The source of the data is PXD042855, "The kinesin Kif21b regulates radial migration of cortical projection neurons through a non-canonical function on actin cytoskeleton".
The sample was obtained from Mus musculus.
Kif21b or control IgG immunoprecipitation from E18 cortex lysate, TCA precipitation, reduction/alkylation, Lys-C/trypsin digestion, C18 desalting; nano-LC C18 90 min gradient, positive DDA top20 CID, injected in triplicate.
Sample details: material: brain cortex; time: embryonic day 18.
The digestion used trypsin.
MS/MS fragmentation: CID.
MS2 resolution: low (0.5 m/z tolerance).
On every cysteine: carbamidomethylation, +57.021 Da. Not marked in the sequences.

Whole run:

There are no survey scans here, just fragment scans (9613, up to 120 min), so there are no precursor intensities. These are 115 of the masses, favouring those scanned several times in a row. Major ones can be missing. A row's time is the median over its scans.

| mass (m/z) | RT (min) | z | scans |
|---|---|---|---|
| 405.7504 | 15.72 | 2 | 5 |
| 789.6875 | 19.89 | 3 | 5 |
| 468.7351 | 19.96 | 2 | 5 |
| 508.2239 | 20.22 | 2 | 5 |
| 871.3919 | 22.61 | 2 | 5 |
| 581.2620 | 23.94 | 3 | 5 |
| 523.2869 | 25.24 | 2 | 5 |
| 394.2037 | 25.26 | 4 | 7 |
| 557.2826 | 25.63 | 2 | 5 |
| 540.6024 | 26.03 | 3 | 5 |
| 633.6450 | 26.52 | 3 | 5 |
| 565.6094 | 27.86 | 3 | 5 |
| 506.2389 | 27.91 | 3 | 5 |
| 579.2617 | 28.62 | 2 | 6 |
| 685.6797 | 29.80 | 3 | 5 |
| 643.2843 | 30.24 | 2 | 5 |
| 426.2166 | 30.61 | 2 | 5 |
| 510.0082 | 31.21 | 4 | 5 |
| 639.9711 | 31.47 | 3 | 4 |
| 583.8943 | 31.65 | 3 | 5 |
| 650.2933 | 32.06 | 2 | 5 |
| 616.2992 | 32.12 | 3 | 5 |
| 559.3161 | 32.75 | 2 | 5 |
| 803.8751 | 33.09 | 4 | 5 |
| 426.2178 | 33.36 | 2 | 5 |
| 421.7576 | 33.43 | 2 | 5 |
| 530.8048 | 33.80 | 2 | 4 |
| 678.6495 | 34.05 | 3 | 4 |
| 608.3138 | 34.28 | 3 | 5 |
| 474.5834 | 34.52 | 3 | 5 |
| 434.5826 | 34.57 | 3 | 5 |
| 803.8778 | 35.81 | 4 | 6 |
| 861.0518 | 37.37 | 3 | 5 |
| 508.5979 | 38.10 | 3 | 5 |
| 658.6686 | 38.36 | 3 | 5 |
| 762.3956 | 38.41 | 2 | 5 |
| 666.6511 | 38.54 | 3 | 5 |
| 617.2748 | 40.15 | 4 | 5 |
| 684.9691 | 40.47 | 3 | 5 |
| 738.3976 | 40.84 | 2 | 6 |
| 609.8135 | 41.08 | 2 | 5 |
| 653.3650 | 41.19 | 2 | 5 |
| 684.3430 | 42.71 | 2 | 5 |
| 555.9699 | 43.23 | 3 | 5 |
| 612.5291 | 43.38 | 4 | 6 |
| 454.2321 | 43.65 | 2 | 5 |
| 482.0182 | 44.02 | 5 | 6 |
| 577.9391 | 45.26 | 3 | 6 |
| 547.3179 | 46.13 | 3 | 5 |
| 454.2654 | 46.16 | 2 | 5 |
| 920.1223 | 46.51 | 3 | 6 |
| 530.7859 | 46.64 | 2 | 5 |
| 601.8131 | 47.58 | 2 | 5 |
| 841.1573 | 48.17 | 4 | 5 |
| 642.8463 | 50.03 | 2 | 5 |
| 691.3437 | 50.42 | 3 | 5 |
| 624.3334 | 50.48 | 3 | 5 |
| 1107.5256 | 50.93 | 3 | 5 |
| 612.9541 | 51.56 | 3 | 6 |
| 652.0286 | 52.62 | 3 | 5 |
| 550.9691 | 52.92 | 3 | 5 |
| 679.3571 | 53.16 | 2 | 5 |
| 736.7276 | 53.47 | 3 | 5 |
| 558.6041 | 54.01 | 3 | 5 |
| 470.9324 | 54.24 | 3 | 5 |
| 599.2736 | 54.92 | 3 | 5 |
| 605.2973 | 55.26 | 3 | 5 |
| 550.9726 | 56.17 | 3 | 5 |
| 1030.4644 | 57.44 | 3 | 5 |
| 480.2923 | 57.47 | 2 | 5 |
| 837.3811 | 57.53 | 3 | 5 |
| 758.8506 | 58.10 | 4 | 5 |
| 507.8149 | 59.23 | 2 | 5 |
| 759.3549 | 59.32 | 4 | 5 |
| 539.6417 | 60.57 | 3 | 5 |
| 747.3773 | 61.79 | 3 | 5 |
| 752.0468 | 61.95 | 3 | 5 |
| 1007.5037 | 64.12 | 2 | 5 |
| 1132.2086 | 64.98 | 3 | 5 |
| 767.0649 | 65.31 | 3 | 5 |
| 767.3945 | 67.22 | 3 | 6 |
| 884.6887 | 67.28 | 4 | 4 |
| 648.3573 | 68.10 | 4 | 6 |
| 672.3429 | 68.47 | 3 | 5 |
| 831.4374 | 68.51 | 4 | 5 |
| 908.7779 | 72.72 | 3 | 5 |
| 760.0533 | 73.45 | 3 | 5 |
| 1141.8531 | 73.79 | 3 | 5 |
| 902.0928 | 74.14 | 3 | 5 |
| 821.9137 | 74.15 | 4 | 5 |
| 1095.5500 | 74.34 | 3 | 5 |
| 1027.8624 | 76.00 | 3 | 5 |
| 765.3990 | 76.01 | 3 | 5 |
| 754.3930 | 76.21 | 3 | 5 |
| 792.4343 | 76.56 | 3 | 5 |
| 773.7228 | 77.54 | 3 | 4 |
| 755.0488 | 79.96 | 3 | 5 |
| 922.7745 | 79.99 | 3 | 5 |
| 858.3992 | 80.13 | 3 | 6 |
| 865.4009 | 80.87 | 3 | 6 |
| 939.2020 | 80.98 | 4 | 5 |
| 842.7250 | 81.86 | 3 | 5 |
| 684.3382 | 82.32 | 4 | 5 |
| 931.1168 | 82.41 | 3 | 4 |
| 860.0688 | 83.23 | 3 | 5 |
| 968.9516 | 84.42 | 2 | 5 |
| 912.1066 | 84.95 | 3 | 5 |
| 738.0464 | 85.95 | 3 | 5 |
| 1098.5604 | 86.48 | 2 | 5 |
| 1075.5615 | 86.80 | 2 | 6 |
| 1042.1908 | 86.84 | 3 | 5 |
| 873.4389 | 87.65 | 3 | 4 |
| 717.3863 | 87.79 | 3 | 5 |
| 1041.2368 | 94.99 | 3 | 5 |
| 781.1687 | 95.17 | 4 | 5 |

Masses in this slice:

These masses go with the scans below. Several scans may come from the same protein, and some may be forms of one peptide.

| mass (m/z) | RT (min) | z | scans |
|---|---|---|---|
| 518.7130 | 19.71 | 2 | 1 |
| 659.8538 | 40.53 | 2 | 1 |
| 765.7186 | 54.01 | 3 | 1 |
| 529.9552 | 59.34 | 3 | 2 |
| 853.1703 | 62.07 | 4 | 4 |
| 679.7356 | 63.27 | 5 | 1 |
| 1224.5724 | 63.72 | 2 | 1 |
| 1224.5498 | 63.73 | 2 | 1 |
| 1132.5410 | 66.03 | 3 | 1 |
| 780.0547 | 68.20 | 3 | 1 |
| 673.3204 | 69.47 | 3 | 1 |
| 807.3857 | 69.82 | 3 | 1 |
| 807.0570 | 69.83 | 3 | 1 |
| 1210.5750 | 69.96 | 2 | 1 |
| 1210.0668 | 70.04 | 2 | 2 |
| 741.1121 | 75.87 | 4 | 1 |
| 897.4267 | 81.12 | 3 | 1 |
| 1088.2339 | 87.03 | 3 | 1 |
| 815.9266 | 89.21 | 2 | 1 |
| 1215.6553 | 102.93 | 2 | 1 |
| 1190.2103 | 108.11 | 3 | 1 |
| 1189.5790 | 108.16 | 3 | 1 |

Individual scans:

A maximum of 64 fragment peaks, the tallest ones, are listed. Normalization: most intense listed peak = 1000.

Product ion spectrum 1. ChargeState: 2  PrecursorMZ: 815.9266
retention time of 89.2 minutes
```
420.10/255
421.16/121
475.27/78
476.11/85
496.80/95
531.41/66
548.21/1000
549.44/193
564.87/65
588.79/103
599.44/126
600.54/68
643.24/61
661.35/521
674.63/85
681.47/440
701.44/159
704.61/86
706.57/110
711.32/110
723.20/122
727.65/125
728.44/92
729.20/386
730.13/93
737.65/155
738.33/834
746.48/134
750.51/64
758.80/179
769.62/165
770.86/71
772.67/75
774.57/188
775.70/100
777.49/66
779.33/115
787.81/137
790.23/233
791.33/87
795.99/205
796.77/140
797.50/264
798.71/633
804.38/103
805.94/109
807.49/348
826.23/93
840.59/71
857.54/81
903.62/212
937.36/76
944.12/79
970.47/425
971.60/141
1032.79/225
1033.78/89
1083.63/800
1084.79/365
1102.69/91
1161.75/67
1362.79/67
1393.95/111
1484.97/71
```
Top hit: (carb)-LINSQEELIQCLK
Assignment confidence: 90%
Ions assigned:
  420.10 y3
  548.21 y4
  661.35 y5
  774.57 y6
  903.62 y7
  1032.79 y8
  681.47 y11(2+)
  738.33 y12(2+)
  599.44 b5
  857.54 b7
  970.47 b8
  1083.63 b9
  1484.97 b12
  531.41 y4-NH3
  643.24 y5-H2O
  711.32 b6-NH3
  840.59 b7-NH3
  775.70 y6+i
  971.60 b8+i
  1033.78 y8+i
  1084.79 b9+i

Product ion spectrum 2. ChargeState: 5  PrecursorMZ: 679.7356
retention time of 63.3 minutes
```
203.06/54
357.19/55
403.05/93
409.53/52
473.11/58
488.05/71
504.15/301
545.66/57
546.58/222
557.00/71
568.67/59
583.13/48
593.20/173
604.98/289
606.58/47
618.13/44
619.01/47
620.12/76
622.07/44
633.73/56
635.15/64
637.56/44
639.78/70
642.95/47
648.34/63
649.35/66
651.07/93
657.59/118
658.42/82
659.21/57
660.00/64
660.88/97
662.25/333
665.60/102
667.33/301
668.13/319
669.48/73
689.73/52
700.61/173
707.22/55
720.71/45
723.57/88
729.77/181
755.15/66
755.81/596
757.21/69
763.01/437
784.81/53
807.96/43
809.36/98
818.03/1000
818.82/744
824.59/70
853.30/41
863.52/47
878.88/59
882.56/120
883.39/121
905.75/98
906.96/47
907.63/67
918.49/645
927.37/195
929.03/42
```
Top hit: QSSGLYSLSSVVSVTSSSQPVTCNVAHPATN(deam)TK
Assignment confidence: 40%
Not ruled out: QSSGLYSLSSVVSVTSSSQPVTCN(deam)VAHPATNTK, probability 35%
Same sequence; the site is what is uncertain.
Ions assigned, assuming the first:
  755.81 y14(2+)
  863.52 y16(2+)
  668.13 y19(3+)
  729.77 y21(3+)
  763.01 y22(3+)
  473.11 b5
  723.57 b7
  604.98 b12(2+) or y17(3+)

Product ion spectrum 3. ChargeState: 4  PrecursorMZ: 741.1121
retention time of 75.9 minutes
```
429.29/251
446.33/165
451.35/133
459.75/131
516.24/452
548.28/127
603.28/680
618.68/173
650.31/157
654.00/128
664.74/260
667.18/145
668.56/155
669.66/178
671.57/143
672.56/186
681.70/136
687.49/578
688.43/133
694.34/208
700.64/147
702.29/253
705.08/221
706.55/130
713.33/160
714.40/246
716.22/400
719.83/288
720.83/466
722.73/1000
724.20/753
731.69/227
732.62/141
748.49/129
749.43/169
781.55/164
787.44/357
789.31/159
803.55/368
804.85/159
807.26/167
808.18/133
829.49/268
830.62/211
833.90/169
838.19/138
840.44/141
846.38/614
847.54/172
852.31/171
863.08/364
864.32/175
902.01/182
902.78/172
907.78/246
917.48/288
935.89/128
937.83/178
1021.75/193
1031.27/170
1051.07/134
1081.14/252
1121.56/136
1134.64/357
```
Top hit: no reliable match

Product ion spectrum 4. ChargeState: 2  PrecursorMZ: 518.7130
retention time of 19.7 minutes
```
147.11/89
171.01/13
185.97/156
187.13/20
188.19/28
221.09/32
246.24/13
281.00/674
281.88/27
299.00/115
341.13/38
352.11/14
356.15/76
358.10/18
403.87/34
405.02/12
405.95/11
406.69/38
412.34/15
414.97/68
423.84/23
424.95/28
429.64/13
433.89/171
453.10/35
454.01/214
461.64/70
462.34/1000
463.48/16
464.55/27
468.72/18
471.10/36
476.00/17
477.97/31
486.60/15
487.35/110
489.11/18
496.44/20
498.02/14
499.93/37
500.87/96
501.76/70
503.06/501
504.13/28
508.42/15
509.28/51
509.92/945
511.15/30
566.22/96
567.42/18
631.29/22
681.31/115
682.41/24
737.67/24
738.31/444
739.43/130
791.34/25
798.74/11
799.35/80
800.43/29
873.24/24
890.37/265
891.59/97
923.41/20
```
Top hit: (ac)-AGQGDCCVK
Assignment confidence: 99%
Ions assigned:
  147.11 y1
  246.24 y2
  566.22 y4
  681.31 y5
  341.13 y5(2+)
  738.31 y6
  433.89 y7(2+)
  462.34 y8(2+)
  299.00 b3
  356.15 b4
  471.10 b5
  631.29 b6
  791.34 b7
  890.37 b8
  281.00 b3-H2O
  873.24 b8-NH3
  509.92 precursor-H2O(2+)
  567.42 y4+i
  682.41 y5+i
  739.43 y6+i

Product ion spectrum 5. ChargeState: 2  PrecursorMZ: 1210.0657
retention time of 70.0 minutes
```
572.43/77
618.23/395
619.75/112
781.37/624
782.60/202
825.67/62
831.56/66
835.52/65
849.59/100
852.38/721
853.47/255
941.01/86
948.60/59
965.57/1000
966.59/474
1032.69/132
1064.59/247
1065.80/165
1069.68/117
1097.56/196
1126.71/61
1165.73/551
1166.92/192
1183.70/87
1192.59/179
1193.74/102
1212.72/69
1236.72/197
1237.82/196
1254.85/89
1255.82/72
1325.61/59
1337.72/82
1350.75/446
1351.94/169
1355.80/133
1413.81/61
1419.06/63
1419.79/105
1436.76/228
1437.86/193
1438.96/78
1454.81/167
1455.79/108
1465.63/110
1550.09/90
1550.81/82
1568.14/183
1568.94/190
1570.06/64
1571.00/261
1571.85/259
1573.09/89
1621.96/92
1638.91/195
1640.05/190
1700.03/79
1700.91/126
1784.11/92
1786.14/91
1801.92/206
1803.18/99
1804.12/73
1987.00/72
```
Top hit: LIEGCFEGYNATVLAYGQTGAGK
Assignment confidence: 99%
Ions assigned:
  618.23 y7
  781.37 y8
  852.38 y9
  965.57 y10
  1064.59 y11
  1165.73 y12
  1236.72 y13
  1350.75 y14
  1571.00 y16
  1700.03 y17
  1032.69 y20(2+)
  849.59 b7
  1069.68 b9
  1183.70 b10
  1254.85 b11
  1355.80 b12
  1454.81 b13
  1638.91 b15
  1801.92 b16
  1987.00 b18
  835.52 y9-NH3
  948.60 y10-NH3
  831.56 b7-H2O
  1337.72 b12-H2O
  1436.76 b13-H2O
  1550.81 b14-NH3
  1621.96 b15-NH3
  853.47 y9+i
  966.59 y10+i
  1166.92 y12+i
  1255.82 b11+i
  1351.94 y14+i
  1437.86 b13-H2O+i
  1455.79 b13+i
  1571.85 y16+i
  1640.05 b15+i

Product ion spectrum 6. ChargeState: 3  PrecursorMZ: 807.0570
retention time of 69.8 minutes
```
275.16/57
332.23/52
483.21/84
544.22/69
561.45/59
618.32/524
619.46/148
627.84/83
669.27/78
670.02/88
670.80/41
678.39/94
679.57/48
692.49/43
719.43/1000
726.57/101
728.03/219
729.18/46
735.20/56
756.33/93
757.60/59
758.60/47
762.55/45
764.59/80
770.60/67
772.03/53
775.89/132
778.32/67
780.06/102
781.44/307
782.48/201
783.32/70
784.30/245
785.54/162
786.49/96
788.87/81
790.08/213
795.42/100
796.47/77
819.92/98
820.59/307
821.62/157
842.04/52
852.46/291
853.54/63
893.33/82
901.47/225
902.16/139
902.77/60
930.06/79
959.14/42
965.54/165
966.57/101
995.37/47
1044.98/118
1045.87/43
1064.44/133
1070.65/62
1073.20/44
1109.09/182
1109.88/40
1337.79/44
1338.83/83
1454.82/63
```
The same neutral mass as scan 5, in a different charge state and at about the same time. Recurring here: that scan's b13, y7, y8, y9 and y10.
Top hit: LIEGCFEGYNATVLAYGQTGAGK
Assignment confidence: 90%
Ions assigned:
  275.16 y3
  332.23 y4
  561.45 y6
  618.32 y7
  781.44 y8
  852.46 y9
  965.54 y10
  483.21 y10(2+)
  757.60 y15(2+)
  627.84 b11(2+)
  678.39 b12(2+)
  1454.82 b13
  728.03 b13(2+)
  784.30 b14(2+)
  819.92 b15(2+)
  901.47 b16(2+)
  930.06 b17(2+)
  1044.98 b19(2+)
  1073.20 b20(2+)
  544.22 y6-NH3
  619.46 y7+i
  782.48 y8+i
  853.54 y9+i
  966.57 y10+i

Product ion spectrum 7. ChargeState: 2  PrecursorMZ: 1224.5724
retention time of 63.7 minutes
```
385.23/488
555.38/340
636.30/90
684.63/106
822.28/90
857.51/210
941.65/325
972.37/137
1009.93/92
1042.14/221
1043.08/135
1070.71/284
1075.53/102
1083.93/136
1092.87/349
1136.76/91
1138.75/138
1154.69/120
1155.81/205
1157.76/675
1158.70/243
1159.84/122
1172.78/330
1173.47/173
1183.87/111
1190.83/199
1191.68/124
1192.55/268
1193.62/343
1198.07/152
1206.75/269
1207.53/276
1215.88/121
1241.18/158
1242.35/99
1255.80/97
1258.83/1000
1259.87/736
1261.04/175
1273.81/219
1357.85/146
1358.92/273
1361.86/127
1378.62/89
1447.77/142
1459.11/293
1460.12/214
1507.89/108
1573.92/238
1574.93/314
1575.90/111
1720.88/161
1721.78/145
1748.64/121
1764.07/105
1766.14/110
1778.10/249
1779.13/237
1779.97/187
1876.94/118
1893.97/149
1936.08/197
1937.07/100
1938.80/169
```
Top hit: TYTM(ox)GTGFDTVTSEEEQGIIPR
Assignment confidence: 99%
Ions assigned:
  385.23 y3
  555.38 y5
  941.65 y8
  1070.71 y9
  1157.76 y10
  1258.83 y11
  1357.85 y12
  1459.11 y13
  1573.92 y14
  1720.88 y15
  1778.10 y16
  1936.08 y18
  1042.14 y19(2+)
  1092.87 y20(2+)
  1190.83 b11
  1378.62 b13
  1507.89 b14
  1893.97 b17
  857.51 b8-H2O
  972.37 b9-H2O
  1172.78 b11-H2O
  1273.81 b12-H2O
  1876.94 b17-NH3
  1215.88 precursor-H2O(2+)
  1158.70 y10+i
  1191.68 b11+i
  1259.87 y11+i
  1460.12 y13+i
  1721.78 y15+i
  1779.13 y16+i
  1937.07 y18+i

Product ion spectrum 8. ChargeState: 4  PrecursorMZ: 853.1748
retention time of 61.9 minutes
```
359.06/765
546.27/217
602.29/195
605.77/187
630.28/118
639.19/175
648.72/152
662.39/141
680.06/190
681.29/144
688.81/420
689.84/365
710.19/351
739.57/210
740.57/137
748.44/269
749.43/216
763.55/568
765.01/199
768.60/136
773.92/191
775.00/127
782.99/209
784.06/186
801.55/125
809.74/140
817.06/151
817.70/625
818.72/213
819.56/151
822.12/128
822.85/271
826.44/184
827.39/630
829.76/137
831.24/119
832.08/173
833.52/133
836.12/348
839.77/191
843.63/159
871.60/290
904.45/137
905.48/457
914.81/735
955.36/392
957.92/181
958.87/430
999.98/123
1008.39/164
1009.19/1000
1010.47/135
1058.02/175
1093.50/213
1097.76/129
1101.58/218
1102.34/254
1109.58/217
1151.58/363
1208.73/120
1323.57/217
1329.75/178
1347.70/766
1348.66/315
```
Top hit: QSSGLYSLSSVVSVTSSSQPVTCNVAHP(ox)ATNTK
Assignment confidence: 20%
Not ruled out: QSSGLYSLSSVVSVTSSSQP(ox)VTCNVAHPATNTK, probability 15%
Same sequence; the site is what is uncertain.
Ions assigned, assuming the first:
  1329.75 y12
  763.55 y14(2+)
  827.39 y15(2+)
  914.81 y17(2+)
  957.92 y18(2+)
  639.19 y18(3+)
  1008.39 y19(2+)
  1058.02 y20(2+)
  1101.58 y21(2+)
  1010.47 b10
  1109.58 b11
  1208.73 b12
  630.28 y6-NH3
  782.99 b16-H2O(2+)
  826.44 b17-H2O(2+)
  905.48 b9-H2O or y17-H2O(2+)

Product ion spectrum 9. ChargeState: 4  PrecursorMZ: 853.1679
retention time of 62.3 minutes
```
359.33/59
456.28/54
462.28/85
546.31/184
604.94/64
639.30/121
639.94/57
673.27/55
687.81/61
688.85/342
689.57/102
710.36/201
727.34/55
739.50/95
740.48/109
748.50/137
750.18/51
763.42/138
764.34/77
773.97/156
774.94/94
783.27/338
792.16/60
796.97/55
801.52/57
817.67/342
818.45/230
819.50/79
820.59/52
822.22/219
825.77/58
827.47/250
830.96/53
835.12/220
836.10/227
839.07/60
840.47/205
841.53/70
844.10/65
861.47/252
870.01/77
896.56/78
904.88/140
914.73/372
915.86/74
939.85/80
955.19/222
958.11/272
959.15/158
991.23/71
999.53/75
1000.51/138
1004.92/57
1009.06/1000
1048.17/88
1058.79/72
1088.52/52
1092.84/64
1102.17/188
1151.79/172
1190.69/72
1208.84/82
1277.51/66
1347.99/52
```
Top hit: QSSGLYSLSSVVSVTSSSQP(ox)VTCNVAHPATNTK
Assignment confidence: 30%
Not ruled out: QSSGLYSLSSVVSVTSSSQPVTCNVAHP(ox)ATNTK, probability 5%
Same sequence; the site is what is uncertain.
Ions assigned, assuming the first:
  763.42 y14(2+)
  827.47 y15(2+)
  914.73 y17(2+)
  958.11 y18(2+)
  639.30 y18(3+)
  462.28 b9(2+)
  1208.84 b12
  748.50 b15(2+)
  792.16 b16(2+)
  456.28 b5-NH3
  1190.69 b12-H2O
  783.27 b16-H2O(2+)
  870.01 b18-H2O(2+)

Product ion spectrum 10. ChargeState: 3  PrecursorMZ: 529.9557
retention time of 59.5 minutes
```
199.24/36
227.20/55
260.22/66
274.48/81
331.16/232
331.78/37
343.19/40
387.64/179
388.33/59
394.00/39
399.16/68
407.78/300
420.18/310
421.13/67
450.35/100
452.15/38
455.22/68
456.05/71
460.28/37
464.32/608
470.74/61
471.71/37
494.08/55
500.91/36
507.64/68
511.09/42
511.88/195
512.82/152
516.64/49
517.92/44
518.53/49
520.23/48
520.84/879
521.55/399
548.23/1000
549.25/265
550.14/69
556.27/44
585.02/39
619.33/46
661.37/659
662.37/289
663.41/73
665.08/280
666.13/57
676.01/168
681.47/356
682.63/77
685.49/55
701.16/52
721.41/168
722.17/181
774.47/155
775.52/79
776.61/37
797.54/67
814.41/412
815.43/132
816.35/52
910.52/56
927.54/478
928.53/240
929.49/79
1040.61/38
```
Compared with scan 1, this peptide measures about 42.99 Da lighter. Shared peaks include scan 1's y3, y4, y5, y6 and y11(2+). Shifted by that mass: scan 1's b5 to 556.27, b7 to 814.41, b8 to 927.54, b9 to 1040.61.
Top hit: LINSQEELIQCLK
Assignment confidence: 99%
Ions assigned:
  260.22 y2
  420.18 y3
  548.23 y4
  661.37 y5
  331.16 y5(2+)
  774.47 y6
  387.64 y6(2+)
  681.47 y11(2+)
  227.20 b2
  556.27 b5
  685.49 b6
  343.19 b6(2+)
  814.41 b7
  407.78 b7(2+)
  927.54 b8
  464.32 b8(2+)
  1040.61 b9
  520.84 b9(2+)
  665.08 b11(2+)
  721.41 b12(2+)
  511.88 b9-H2O(2+)
  199.24 a2
  421.13 y3+i
  549.25 y4+i
  662.37 y5+i
  775.52 y6+i
  815.43 b7+i
  928.53 b8+i

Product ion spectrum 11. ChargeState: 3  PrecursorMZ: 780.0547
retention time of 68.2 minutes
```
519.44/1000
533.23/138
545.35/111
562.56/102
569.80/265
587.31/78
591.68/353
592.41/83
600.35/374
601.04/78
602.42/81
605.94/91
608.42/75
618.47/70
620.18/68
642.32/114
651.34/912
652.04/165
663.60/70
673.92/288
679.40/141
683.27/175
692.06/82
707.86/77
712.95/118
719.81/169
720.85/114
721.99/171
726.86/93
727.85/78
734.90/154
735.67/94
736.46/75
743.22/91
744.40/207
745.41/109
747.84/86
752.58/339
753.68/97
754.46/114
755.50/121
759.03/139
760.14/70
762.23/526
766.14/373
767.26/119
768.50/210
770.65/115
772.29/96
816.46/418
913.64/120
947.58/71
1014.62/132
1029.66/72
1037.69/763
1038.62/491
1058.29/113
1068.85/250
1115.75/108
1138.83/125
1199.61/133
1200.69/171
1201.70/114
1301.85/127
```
Top hit: (carb)-IEGCHICTSVTPGEPQVLLGK
Assignment confidence: 35%
Ions assigned:
  754.46 y7
  1037.69 y10
  519.44 y10(2+)
  1138.83 y11
  569.80 y11(2+)
  1200.69 b10
  601.04 b10(2+)
  651.34 b11(2+)
  591.68 b10-H2O(2+)
  642.32 b11-H2O(2+)
  1038.62 y10+i
  1201.70 b10+i

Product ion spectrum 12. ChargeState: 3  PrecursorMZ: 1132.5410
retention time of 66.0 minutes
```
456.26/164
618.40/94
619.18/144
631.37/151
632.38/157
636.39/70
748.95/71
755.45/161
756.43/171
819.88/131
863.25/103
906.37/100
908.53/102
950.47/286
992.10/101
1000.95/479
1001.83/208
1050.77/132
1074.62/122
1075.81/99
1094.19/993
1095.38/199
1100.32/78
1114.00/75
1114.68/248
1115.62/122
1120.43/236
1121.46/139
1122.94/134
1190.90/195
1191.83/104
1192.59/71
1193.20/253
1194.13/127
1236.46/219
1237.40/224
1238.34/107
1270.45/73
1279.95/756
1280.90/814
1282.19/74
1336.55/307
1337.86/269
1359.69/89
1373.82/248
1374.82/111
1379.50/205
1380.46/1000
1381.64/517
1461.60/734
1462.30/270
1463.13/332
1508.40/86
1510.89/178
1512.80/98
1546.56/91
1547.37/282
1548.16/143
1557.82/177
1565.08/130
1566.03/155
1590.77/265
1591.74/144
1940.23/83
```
Top hit: QSSGLYSLSSVVSVTSSSQPVTCNVAHPATN(deam)TK isolated at M+1
Assignment confidence: 30%
Not ruled out: Q(deam)SSGLYSLSSVVSVTSSSQPVTCN(deam)VAHPATNTK, probability 20%; Q(deam)SSGLYSLSSVVSVTSSSQPVTCNVAHPATN(deam)TK, probability 20%; Q(deam)SSGLYSLSSVVSVTSSSQ(deam)PVTCNVAHPATNTK, probability 10%
Ions assigned, assuming the first:
  632.38 y6
  1510.89 y14
  819.88 y15(2+)
  863.25 y16(2+)
  950.47 y18(2+)
  1000.95 y19(2+)
  1050.77 y20(2+)
  1094.19 y21(2+)
  1193.20 y23(2+)
  1236.46 y24(2+)
  1279.95 y25(2+)
  1336.55 y26(2+)
  1380.46 y27(2+)
  1461.60 y28(2+)
  1590.77 y31(2+)
  636.39 b6
  456.26 b5-NH3
  618.40 b6-H2O
  619.18 b6-NH3
  906.37 b9-NH3

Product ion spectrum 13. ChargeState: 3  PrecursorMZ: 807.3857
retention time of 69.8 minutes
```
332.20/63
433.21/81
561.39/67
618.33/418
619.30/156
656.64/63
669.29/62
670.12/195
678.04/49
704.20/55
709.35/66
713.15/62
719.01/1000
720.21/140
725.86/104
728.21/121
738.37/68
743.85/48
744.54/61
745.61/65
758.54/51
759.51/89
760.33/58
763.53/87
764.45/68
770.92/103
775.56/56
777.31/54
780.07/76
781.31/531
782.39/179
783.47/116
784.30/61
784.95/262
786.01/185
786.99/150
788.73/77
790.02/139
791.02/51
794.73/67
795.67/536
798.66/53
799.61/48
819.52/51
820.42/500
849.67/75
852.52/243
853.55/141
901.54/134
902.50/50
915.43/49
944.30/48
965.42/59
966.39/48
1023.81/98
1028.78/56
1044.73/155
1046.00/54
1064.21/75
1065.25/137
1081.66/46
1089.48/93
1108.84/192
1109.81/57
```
Relative to scan 6, this peptide measures about 0.99 Da heavier. Shared peaks include that scan's b13(2+), b15(2+), y4, y6, y7, y8, y9 and y10.
Top hit: LIEGCFEGYN(deam)ATVLAYGQTGAGK
Assignment confidence: 55%
Not ruled out: LIEGCFEGYNATVLAYGQTGAGK isolated at M+1, probability 25%
Ions assigned, assuming the first:
  332.20 y4
  433.21 y5
  561.39 y6
  618.33 y7
  781.31 y8
  852.52 y9
  965.42 y10
  728.21 b13(2+)
  784.95 b14(2+)
  820.42 b15(2+)
  1108.84 b21(2+)
  619.30 y7+i
  782.39 y8+i
  853.55 y9+i

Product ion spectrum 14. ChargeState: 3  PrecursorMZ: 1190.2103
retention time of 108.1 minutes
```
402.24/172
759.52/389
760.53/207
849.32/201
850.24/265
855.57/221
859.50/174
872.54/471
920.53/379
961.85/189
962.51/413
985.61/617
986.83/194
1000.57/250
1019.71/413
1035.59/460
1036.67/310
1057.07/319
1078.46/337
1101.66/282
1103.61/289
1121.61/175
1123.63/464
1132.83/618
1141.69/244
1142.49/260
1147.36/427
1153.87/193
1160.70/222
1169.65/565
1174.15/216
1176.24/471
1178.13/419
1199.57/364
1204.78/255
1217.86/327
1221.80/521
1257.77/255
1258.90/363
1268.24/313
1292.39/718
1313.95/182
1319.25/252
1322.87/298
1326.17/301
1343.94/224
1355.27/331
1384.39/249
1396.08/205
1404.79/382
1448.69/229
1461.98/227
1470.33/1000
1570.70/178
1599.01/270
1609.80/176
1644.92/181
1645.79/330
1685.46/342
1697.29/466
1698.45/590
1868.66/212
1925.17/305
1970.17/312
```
Top hit: TPEVTCVVVDVSQDDPEVQ(deam)FTWYINNEQVR isolated at M+1
Assignment confidence: 85%
Ions assigned:
  402.24 y3
  759.52 y6
  872.54 y7
  1035.59 y8
  1221.80 y9
  1322.87 y10
  1599.01 y12
  962.51 y15(2+)
  1141.69 y18(2+)
  1292.39 y21(2+)
  1685.46 y28(2+)
  1199.57 b11
  1644.92 b15
  1123.63 b20(2+)
  1174.15 b21(2+)
  1697.29 b29(2+)
  855.57 y7-NH3
  985.61 b9 or b18(2+)
  760.53 y6+i
  1036.67 y8+i

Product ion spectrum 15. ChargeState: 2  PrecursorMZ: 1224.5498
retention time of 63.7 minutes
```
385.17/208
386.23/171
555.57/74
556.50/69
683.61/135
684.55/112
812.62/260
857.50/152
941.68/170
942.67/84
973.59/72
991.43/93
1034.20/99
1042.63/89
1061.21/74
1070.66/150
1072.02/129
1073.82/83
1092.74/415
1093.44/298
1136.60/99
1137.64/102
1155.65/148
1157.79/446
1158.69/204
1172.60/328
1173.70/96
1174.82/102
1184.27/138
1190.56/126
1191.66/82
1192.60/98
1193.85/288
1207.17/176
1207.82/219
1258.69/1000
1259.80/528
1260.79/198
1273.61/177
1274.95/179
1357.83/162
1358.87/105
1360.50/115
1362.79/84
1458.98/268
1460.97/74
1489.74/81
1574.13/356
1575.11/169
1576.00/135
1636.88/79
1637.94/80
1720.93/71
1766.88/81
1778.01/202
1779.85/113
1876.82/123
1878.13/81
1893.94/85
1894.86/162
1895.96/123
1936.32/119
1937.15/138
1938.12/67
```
The same precursor as scan 7 and at about the same time. Recurring here: that scan's y10, y11, y12, y13, y14, y15, y16 and y20(2+).
Top hit: TYTM(ox)GTGFDTVTSEEEQGIIPR
Assignment confidence: 99%
Ions assigned:
  385.17 y3
  555.57 y5
  683.61 y6
  812.62 y7
  941.68 y8
  1070.66 y9
  1157.79 y10
  1258.69 y11
  1357.83 y12
  1458.98 y13
  1574.13 y14
  1720.93 y15
  1778.01 y16
  1092.74 y20(2+)
  1190.56 b11
  1636.88 b15
  1893.94 b17
  857.50 b8-H2O
  973.59 b9-NH3
  1172.60 b11-H2O
  1273.61 b12-H2O
  1489.74 b14-H2O
  1876.82 b17-NH3
  942.67 y8+i
  1158.69 y10+i
  1173.70 b11-H2O+i
  1191.66 b11+i
  1259.80 y11+i
  1358.87 y12+i
  1575.11 y14+i
  1637.94 b15+i

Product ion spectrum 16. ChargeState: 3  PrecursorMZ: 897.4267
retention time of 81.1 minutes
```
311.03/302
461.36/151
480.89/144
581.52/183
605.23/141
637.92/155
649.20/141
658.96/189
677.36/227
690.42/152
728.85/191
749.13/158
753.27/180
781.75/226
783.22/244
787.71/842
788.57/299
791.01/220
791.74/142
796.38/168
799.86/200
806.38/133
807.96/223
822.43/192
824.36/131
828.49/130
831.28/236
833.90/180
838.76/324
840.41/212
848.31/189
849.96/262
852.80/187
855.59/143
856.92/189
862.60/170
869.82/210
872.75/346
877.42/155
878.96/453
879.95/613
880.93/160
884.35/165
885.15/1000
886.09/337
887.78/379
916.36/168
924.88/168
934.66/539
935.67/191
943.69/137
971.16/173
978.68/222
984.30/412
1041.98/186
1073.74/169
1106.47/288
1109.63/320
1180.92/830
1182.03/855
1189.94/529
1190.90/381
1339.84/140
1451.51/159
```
Top hit: YFPDVTVTWEVDGTTQTTGIEN(deam)SK isolated at M+1
Assignment confidence: 65%
Ions assigned:
  978.68 y9
  1180.92 y11
  791.01 y15(2+)
  884.35 y16(2+)
  934.66 y17(2+)
  984.30 y18(2+)
  1189.94 y22(2+)
  311.03 b2
  822.43 b7
  1109.63 b9
  971.16 b17(2+)
  1106.47 b20(2+)
  461.36 y4-NH3

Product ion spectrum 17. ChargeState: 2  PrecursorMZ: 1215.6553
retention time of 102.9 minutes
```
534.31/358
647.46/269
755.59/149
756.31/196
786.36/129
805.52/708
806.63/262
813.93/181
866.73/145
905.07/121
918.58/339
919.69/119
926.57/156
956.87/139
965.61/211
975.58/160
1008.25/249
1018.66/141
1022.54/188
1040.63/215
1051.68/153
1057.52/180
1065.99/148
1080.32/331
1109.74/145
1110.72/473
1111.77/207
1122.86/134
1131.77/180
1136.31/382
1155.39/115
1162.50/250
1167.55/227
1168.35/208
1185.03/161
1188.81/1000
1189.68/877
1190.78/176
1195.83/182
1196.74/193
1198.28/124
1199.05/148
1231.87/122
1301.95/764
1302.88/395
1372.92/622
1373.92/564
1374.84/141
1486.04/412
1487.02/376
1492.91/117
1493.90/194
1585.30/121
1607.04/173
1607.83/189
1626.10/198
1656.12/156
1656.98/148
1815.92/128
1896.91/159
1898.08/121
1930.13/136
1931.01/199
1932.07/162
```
Top hit: EGISINCGLLALGN(deam)VISALGDKSK
Assignment confidence: 45%
Not ruled out: EGISINCGLLALGNVISALGDKSK isolated at M+1, probability 30%
The 1 Da shift has two readings: isotope or deamidation.
Ions assigned, assuming the first:
  534.31 y5
  647.46 y6
  805.52 y8
  918.58 y9
  1189.68 y12
  1931.01 y19
  1022.54 y20(2+)
  1122.86 y22(2+)
  1057.52 b10
  1626.10 b16
  1896.91 b19
  756.31 b7-H2O
  926.57 b9-H2O
  1040.63 b10-NH3
  1110.72 b11-H2O
  1607.83 b16-H2O
  806.63 y8+i
  919.69 y9+i
  1190.78 y12+i
  1898.08 b19+i
  1932.07 y19+i

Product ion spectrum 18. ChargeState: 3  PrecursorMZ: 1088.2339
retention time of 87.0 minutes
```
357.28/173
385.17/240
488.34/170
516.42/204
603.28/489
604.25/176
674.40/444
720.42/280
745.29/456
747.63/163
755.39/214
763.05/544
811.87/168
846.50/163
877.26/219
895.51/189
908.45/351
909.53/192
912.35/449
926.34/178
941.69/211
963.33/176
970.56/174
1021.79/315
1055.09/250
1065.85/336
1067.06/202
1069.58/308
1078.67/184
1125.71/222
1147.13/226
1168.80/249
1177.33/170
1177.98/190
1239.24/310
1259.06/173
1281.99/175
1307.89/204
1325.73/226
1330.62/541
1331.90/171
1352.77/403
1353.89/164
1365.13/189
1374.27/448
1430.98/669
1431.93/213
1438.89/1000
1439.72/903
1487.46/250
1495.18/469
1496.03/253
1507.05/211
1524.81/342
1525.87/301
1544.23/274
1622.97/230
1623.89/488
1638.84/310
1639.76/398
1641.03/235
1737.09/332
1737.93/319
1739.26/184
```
Top hit: TVAIPSGESQINQ(deam)IALN(deam)PTGTFLYAASGNAVR
Assignment confidence: 45%
Not ruled out: TVAIPSGESQIN(deam)QIALN(deam)PTGTFLYAASGNAVR, probability 35%
Same sequence; the site is what is uncertain.
Ions assigned, assuming the first:
  516.42 y5
  603.28 y6
  674.40 y7
  745.29 y8
  908.45 y9
  1524.81 y15
  763.05 y15(2+)
  1639.76 y16
  877.26 y17(2+)
  912.35 y18(2+)
  1147.13 y22(2+)
  385.17 b4
  755.39 b8
  970.56 b10
  720.42 b14(2+)
  1623.89 b16
  1177.98 b23(2+)
  1330.62 b26(2+)
  1374.27 b27(2+)
  1495.18 b30(2+)
  1487.46 y29-H2O(2+)
  1365.13 b27-H2O(2+)
  357.28 a4
  604.25 y6+i
  909.53 y9+i
  1525.87 y15+i

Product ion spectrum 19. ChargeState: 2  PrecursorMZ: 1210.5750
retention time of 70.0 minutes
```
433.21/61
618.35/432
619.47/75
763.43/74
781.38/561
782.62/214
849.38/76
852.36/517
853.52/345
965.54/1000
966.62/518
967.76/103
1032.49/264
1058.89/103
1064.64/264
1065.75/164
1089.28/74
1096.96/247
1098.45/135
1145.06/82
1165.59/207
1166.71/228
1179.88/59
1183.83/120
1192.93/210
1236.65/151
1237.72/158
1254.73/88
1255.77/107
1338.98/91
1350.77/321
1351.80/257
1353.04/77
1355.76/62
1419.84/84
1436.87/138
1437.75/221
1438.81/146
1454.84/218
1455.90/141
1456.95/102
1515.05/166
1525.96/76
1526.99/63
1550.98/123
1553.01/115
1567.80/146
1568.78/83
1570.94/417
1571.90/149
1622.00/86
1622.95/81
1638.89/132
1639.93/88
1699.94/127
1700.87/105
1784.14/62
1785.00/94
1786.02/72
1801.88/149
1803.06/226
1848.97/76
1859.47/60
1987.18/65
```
Top hit: LIEGCFEGYNATVLAYGQTGAGK isolated at M+1
Assignment confidence: 90%
Ions assigned:
  433.21 y5
  618.35 y7
  781.38 y8
  852.36 y9
  965.54 y10
  1064.64 y11
  1236.65 y13
  1350.77 y14
  1570.94 y16
  1699.94 y17
  1032.49 y20(2+)
  1096.96 y21(2+)
  849.38 b7
  1355.76 b12
  1567.80 b14
  1638.89 b15
  1801.88 b16
  763.43 y8-H2O
  1437.75 b13-NH3
  1165.59 y12 or b10-H2O
  619.47 y7+i
  853.52 y9+i
  966.62 y10+i
  1065.75 y11+i
  1351.80 y14+i
  1438.81 b13-NH3+i
  1568.78 b14+i
  1571.90 y16+i
  1639.93 b15+i
  1700.87 y17+i

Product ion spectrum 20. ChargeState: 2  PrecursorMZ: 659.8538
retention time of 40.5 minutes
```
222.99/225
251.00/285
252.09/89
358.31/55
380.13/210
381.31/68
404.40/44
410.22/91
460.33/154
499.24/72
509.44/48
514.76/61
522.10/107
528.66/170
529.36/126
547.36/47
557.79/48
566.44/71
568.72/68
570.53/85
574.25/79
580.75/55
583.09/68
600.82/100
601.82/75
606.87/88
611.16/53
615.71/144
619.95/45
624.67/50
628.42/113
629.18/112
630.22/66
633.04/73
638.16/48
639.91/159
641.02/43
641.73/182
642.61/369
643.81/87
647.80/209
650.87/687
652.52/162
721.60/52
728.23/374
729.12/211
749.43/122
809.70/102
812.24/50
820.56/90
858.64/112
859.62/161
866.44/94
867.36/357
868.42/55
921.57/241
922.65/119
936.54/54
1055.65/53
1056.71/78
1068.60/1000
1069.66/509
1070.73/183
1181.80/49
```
Top hit: HIFTASSDLTVK
Assignment confidence: 99%
Ions assigned:
  460.33 y4
  749.43 y7
  820.56 y8
  921.57 y9
  1068.60 y10
  1181.80 y11
  499.24 b4
  1055.65 b10-H2O
  650.87 precursor-H2O(2+)
  922.65 y9+i
  1069.66 y10+i

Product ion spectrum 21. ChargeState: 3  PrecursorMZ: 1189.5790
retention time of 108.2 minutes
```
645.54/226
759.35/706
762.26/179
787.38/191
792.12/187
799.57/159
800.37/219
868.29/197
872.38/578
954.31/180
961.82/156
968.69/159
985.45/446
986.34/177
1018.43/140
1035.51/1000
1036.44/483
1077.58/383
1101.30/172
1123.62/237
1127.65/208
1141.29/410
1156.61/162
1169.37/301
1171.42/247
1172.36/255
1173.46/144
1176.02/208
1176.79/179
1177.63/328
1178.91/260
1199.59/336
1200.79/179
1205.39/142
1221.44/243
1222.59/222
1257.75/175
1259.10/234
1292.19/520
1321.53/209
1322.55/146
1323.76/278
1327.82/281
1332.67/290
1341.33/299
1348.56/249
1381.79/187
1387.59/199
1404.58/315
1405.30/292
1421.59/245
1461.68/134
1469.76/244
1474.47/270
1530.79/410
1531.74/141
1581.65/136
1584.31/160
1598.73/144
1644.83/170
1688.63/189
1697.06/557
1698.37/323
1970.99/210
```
Top hit: TPEVTCVVVDVSQDDPEVQFTWYINNEQVR
Assignment confidence: 99%
Ions assigned:
  759.35 y6
  872.38 y7
  1035.51 y8
  1221.44 y9
  1469.76 y11
  799.57 y12(2+)
  961.82 y15(2+)
  1141.29 y18(2+)
  1341.33 y22(2+)
  787.38 b7
  1199.59 b11
  1644.83 b15
  1348.56 b23(2+)
  1404.58 b24(2+)
  1461.68 b25(2+)
  1697.06 b29(2+)
  1018.43 y8-NH3
  1381.79 y23-H2O(2+)
  1257.75 b22-H2O(2+)
  985.45 b9 or b18(2+)
  1036.44 y8+i
  1200.79 b11+i
  1222.59 y9+i

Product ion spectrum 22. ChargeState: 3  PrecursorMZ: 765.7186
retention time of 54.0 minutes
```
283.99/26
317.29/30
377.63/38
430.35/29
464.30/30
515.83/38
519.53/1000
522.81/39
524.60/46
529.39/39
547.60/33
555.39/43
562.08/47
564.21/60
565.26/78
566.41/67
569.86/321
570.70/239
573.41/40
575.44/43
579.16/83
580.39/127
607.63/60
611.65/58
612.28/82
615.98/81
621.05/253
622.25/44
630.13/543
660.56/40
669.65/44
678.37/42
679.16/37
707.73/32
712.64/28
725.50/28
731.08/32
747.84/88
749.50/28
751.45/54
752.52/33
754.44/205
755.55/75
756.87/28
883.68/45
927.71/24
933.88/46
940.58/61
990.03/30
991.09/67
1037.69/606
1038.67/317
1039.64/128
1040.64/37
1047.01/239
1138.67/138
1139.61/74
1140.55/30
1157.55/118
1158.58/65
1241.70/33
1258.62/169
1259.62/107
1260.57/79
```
Top hit: IEGCHICTSVTPGEPQVLLGK
Assignment confidence: 90%
Ions assigned:
  317.29 y3
  430.35 y4
  529.39 y5
  754.44 y7
  940.58 y9
  1037.69 y10
  519.53 y10(2+)
  1138.67 y11
  569.86 y11(2+)
  1157.55 b10
  1258.62 b11
  630.13 b11(2+)
  678.37 b12(2+)
  621.05 b11-H2O(2+)
  579.16 b10(2+) or b5-H2O
  755.55 y7+i
  1038.67 y10+i
  1158.58 b10+i
  1259.62 b11+i

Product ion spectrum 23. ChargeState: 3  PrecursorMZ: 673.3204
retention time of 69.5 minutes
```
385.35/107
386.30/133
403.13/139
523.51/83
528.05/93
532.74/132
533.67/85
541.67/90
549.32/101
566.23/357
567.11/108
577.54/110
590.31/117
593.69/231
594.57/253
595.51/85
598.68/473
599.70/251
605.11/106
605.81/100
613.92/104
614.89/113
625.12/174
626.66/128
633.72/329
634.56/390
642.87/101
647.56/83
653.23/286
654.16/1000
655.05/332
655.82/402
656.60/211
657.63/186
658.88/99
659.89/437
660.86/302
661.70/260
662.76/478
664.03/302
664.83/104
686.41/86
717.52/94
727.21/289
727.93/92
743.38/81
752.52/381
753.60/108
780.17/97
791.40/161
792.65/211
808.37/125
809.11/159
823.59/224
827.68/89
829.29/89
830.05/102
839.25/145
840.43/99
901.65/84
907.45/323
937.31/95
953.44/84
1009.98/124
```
Top hit: unidentified

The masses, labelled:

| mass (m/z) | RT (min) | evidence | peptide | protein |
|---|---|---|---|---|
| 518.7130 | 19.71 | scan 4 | (ac)-AGQGDCCVK | Kif21b |
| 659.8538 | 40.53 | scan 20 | HIFTASSDLTVK | a variant or close relative of Kif21b |
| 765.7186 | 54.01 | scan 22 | IEGCHICTSVTPGEPQVLLGK | Kif21b |
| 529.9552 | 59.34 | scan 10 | LINSQEELIQCLK | Kif21b |
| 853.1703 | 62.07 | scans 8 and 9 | QSSGLYSLSSVVSVTSSSQP(ox)VTCNVAHPATNTK (only a guess) | - |
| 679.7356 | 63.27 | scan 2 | QSSGLYSLSSVVSVTSSSQPVTCNVAHPATN(deam)TK (only a guess) | - |
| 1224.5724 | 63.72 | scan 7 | TYTM(ox)GTGFDTVTSEEEQGIIPR | Kif21b |
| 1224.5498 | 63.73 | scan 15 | TYTM(ox)GTGFDTVTSEEEQGIIPR | Kif21b |
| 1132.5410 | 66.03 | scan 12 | QSSGLYSLSSVVSVTSSSQPVTCNVAHPATN(deam)TK isolated at M+1 (modification uncertain) | - |
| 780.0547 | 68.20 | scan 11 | (carb)-IEGCHICTSVTPGEPQVLLGK (only a guess) | Kif21b, if the peptide is right |
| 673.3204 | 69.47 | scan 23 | not assigned | - |
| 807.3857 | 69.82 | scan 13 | LIEGCFEGYN(deam)ATVLAYGQTGAGK (uncertain) | Kif21b, if the peptide is right |
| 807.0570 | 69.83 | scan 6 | LIEGCFEGYNATVLAYGQTGAGK | Kif21b |
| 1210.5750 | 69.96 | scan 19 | LIEGCFEGYNATVLAYGQTGAGK isolated at M+1 | Kif21b |
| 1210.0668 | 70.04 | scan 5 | LIEGCFEGYNATVLAYGQTGAGK | Kif21b |
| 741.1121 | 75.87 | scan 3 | not assigned | - |
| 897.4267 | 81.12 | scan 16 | YFPDVTVTWEVDGTTQTTGIEN(deam)SK isolated at M+1 (uncertain) | - |
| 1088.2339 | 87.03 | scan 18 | TVAIPSGESQINQ(deam)IALN(deam)PTGTFLYAASGNAVR (only a guess) | Kif21a, if the peptide is right |
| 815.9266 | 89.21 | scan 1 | (carb)-LINSQEELIQCLK | Kif21b |
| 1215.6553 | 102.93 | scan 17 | EGISINCGLLALGN(deam)VISALGDKSK (only a guess) | Kif21a, if the peptide is right |
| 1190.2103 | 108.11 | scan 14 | TPEVTCVVVDVSQDDPEVQ(deam)FTWYINNEQVR isolated at M+1 | - |
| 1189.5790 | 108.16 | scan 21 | TPEVTCVVVDVSQDDPEVQFTWYINNEQVR | - |

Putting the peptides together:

- Scans 1, 4, 5, 6, 7, 10, 15, 19, 20 and 22: 6 peptides of Kinesin-like protein KIF21B (Kif21b, Q9QXL1) or of its close relatives. Scans 11 and 13 may belong here too.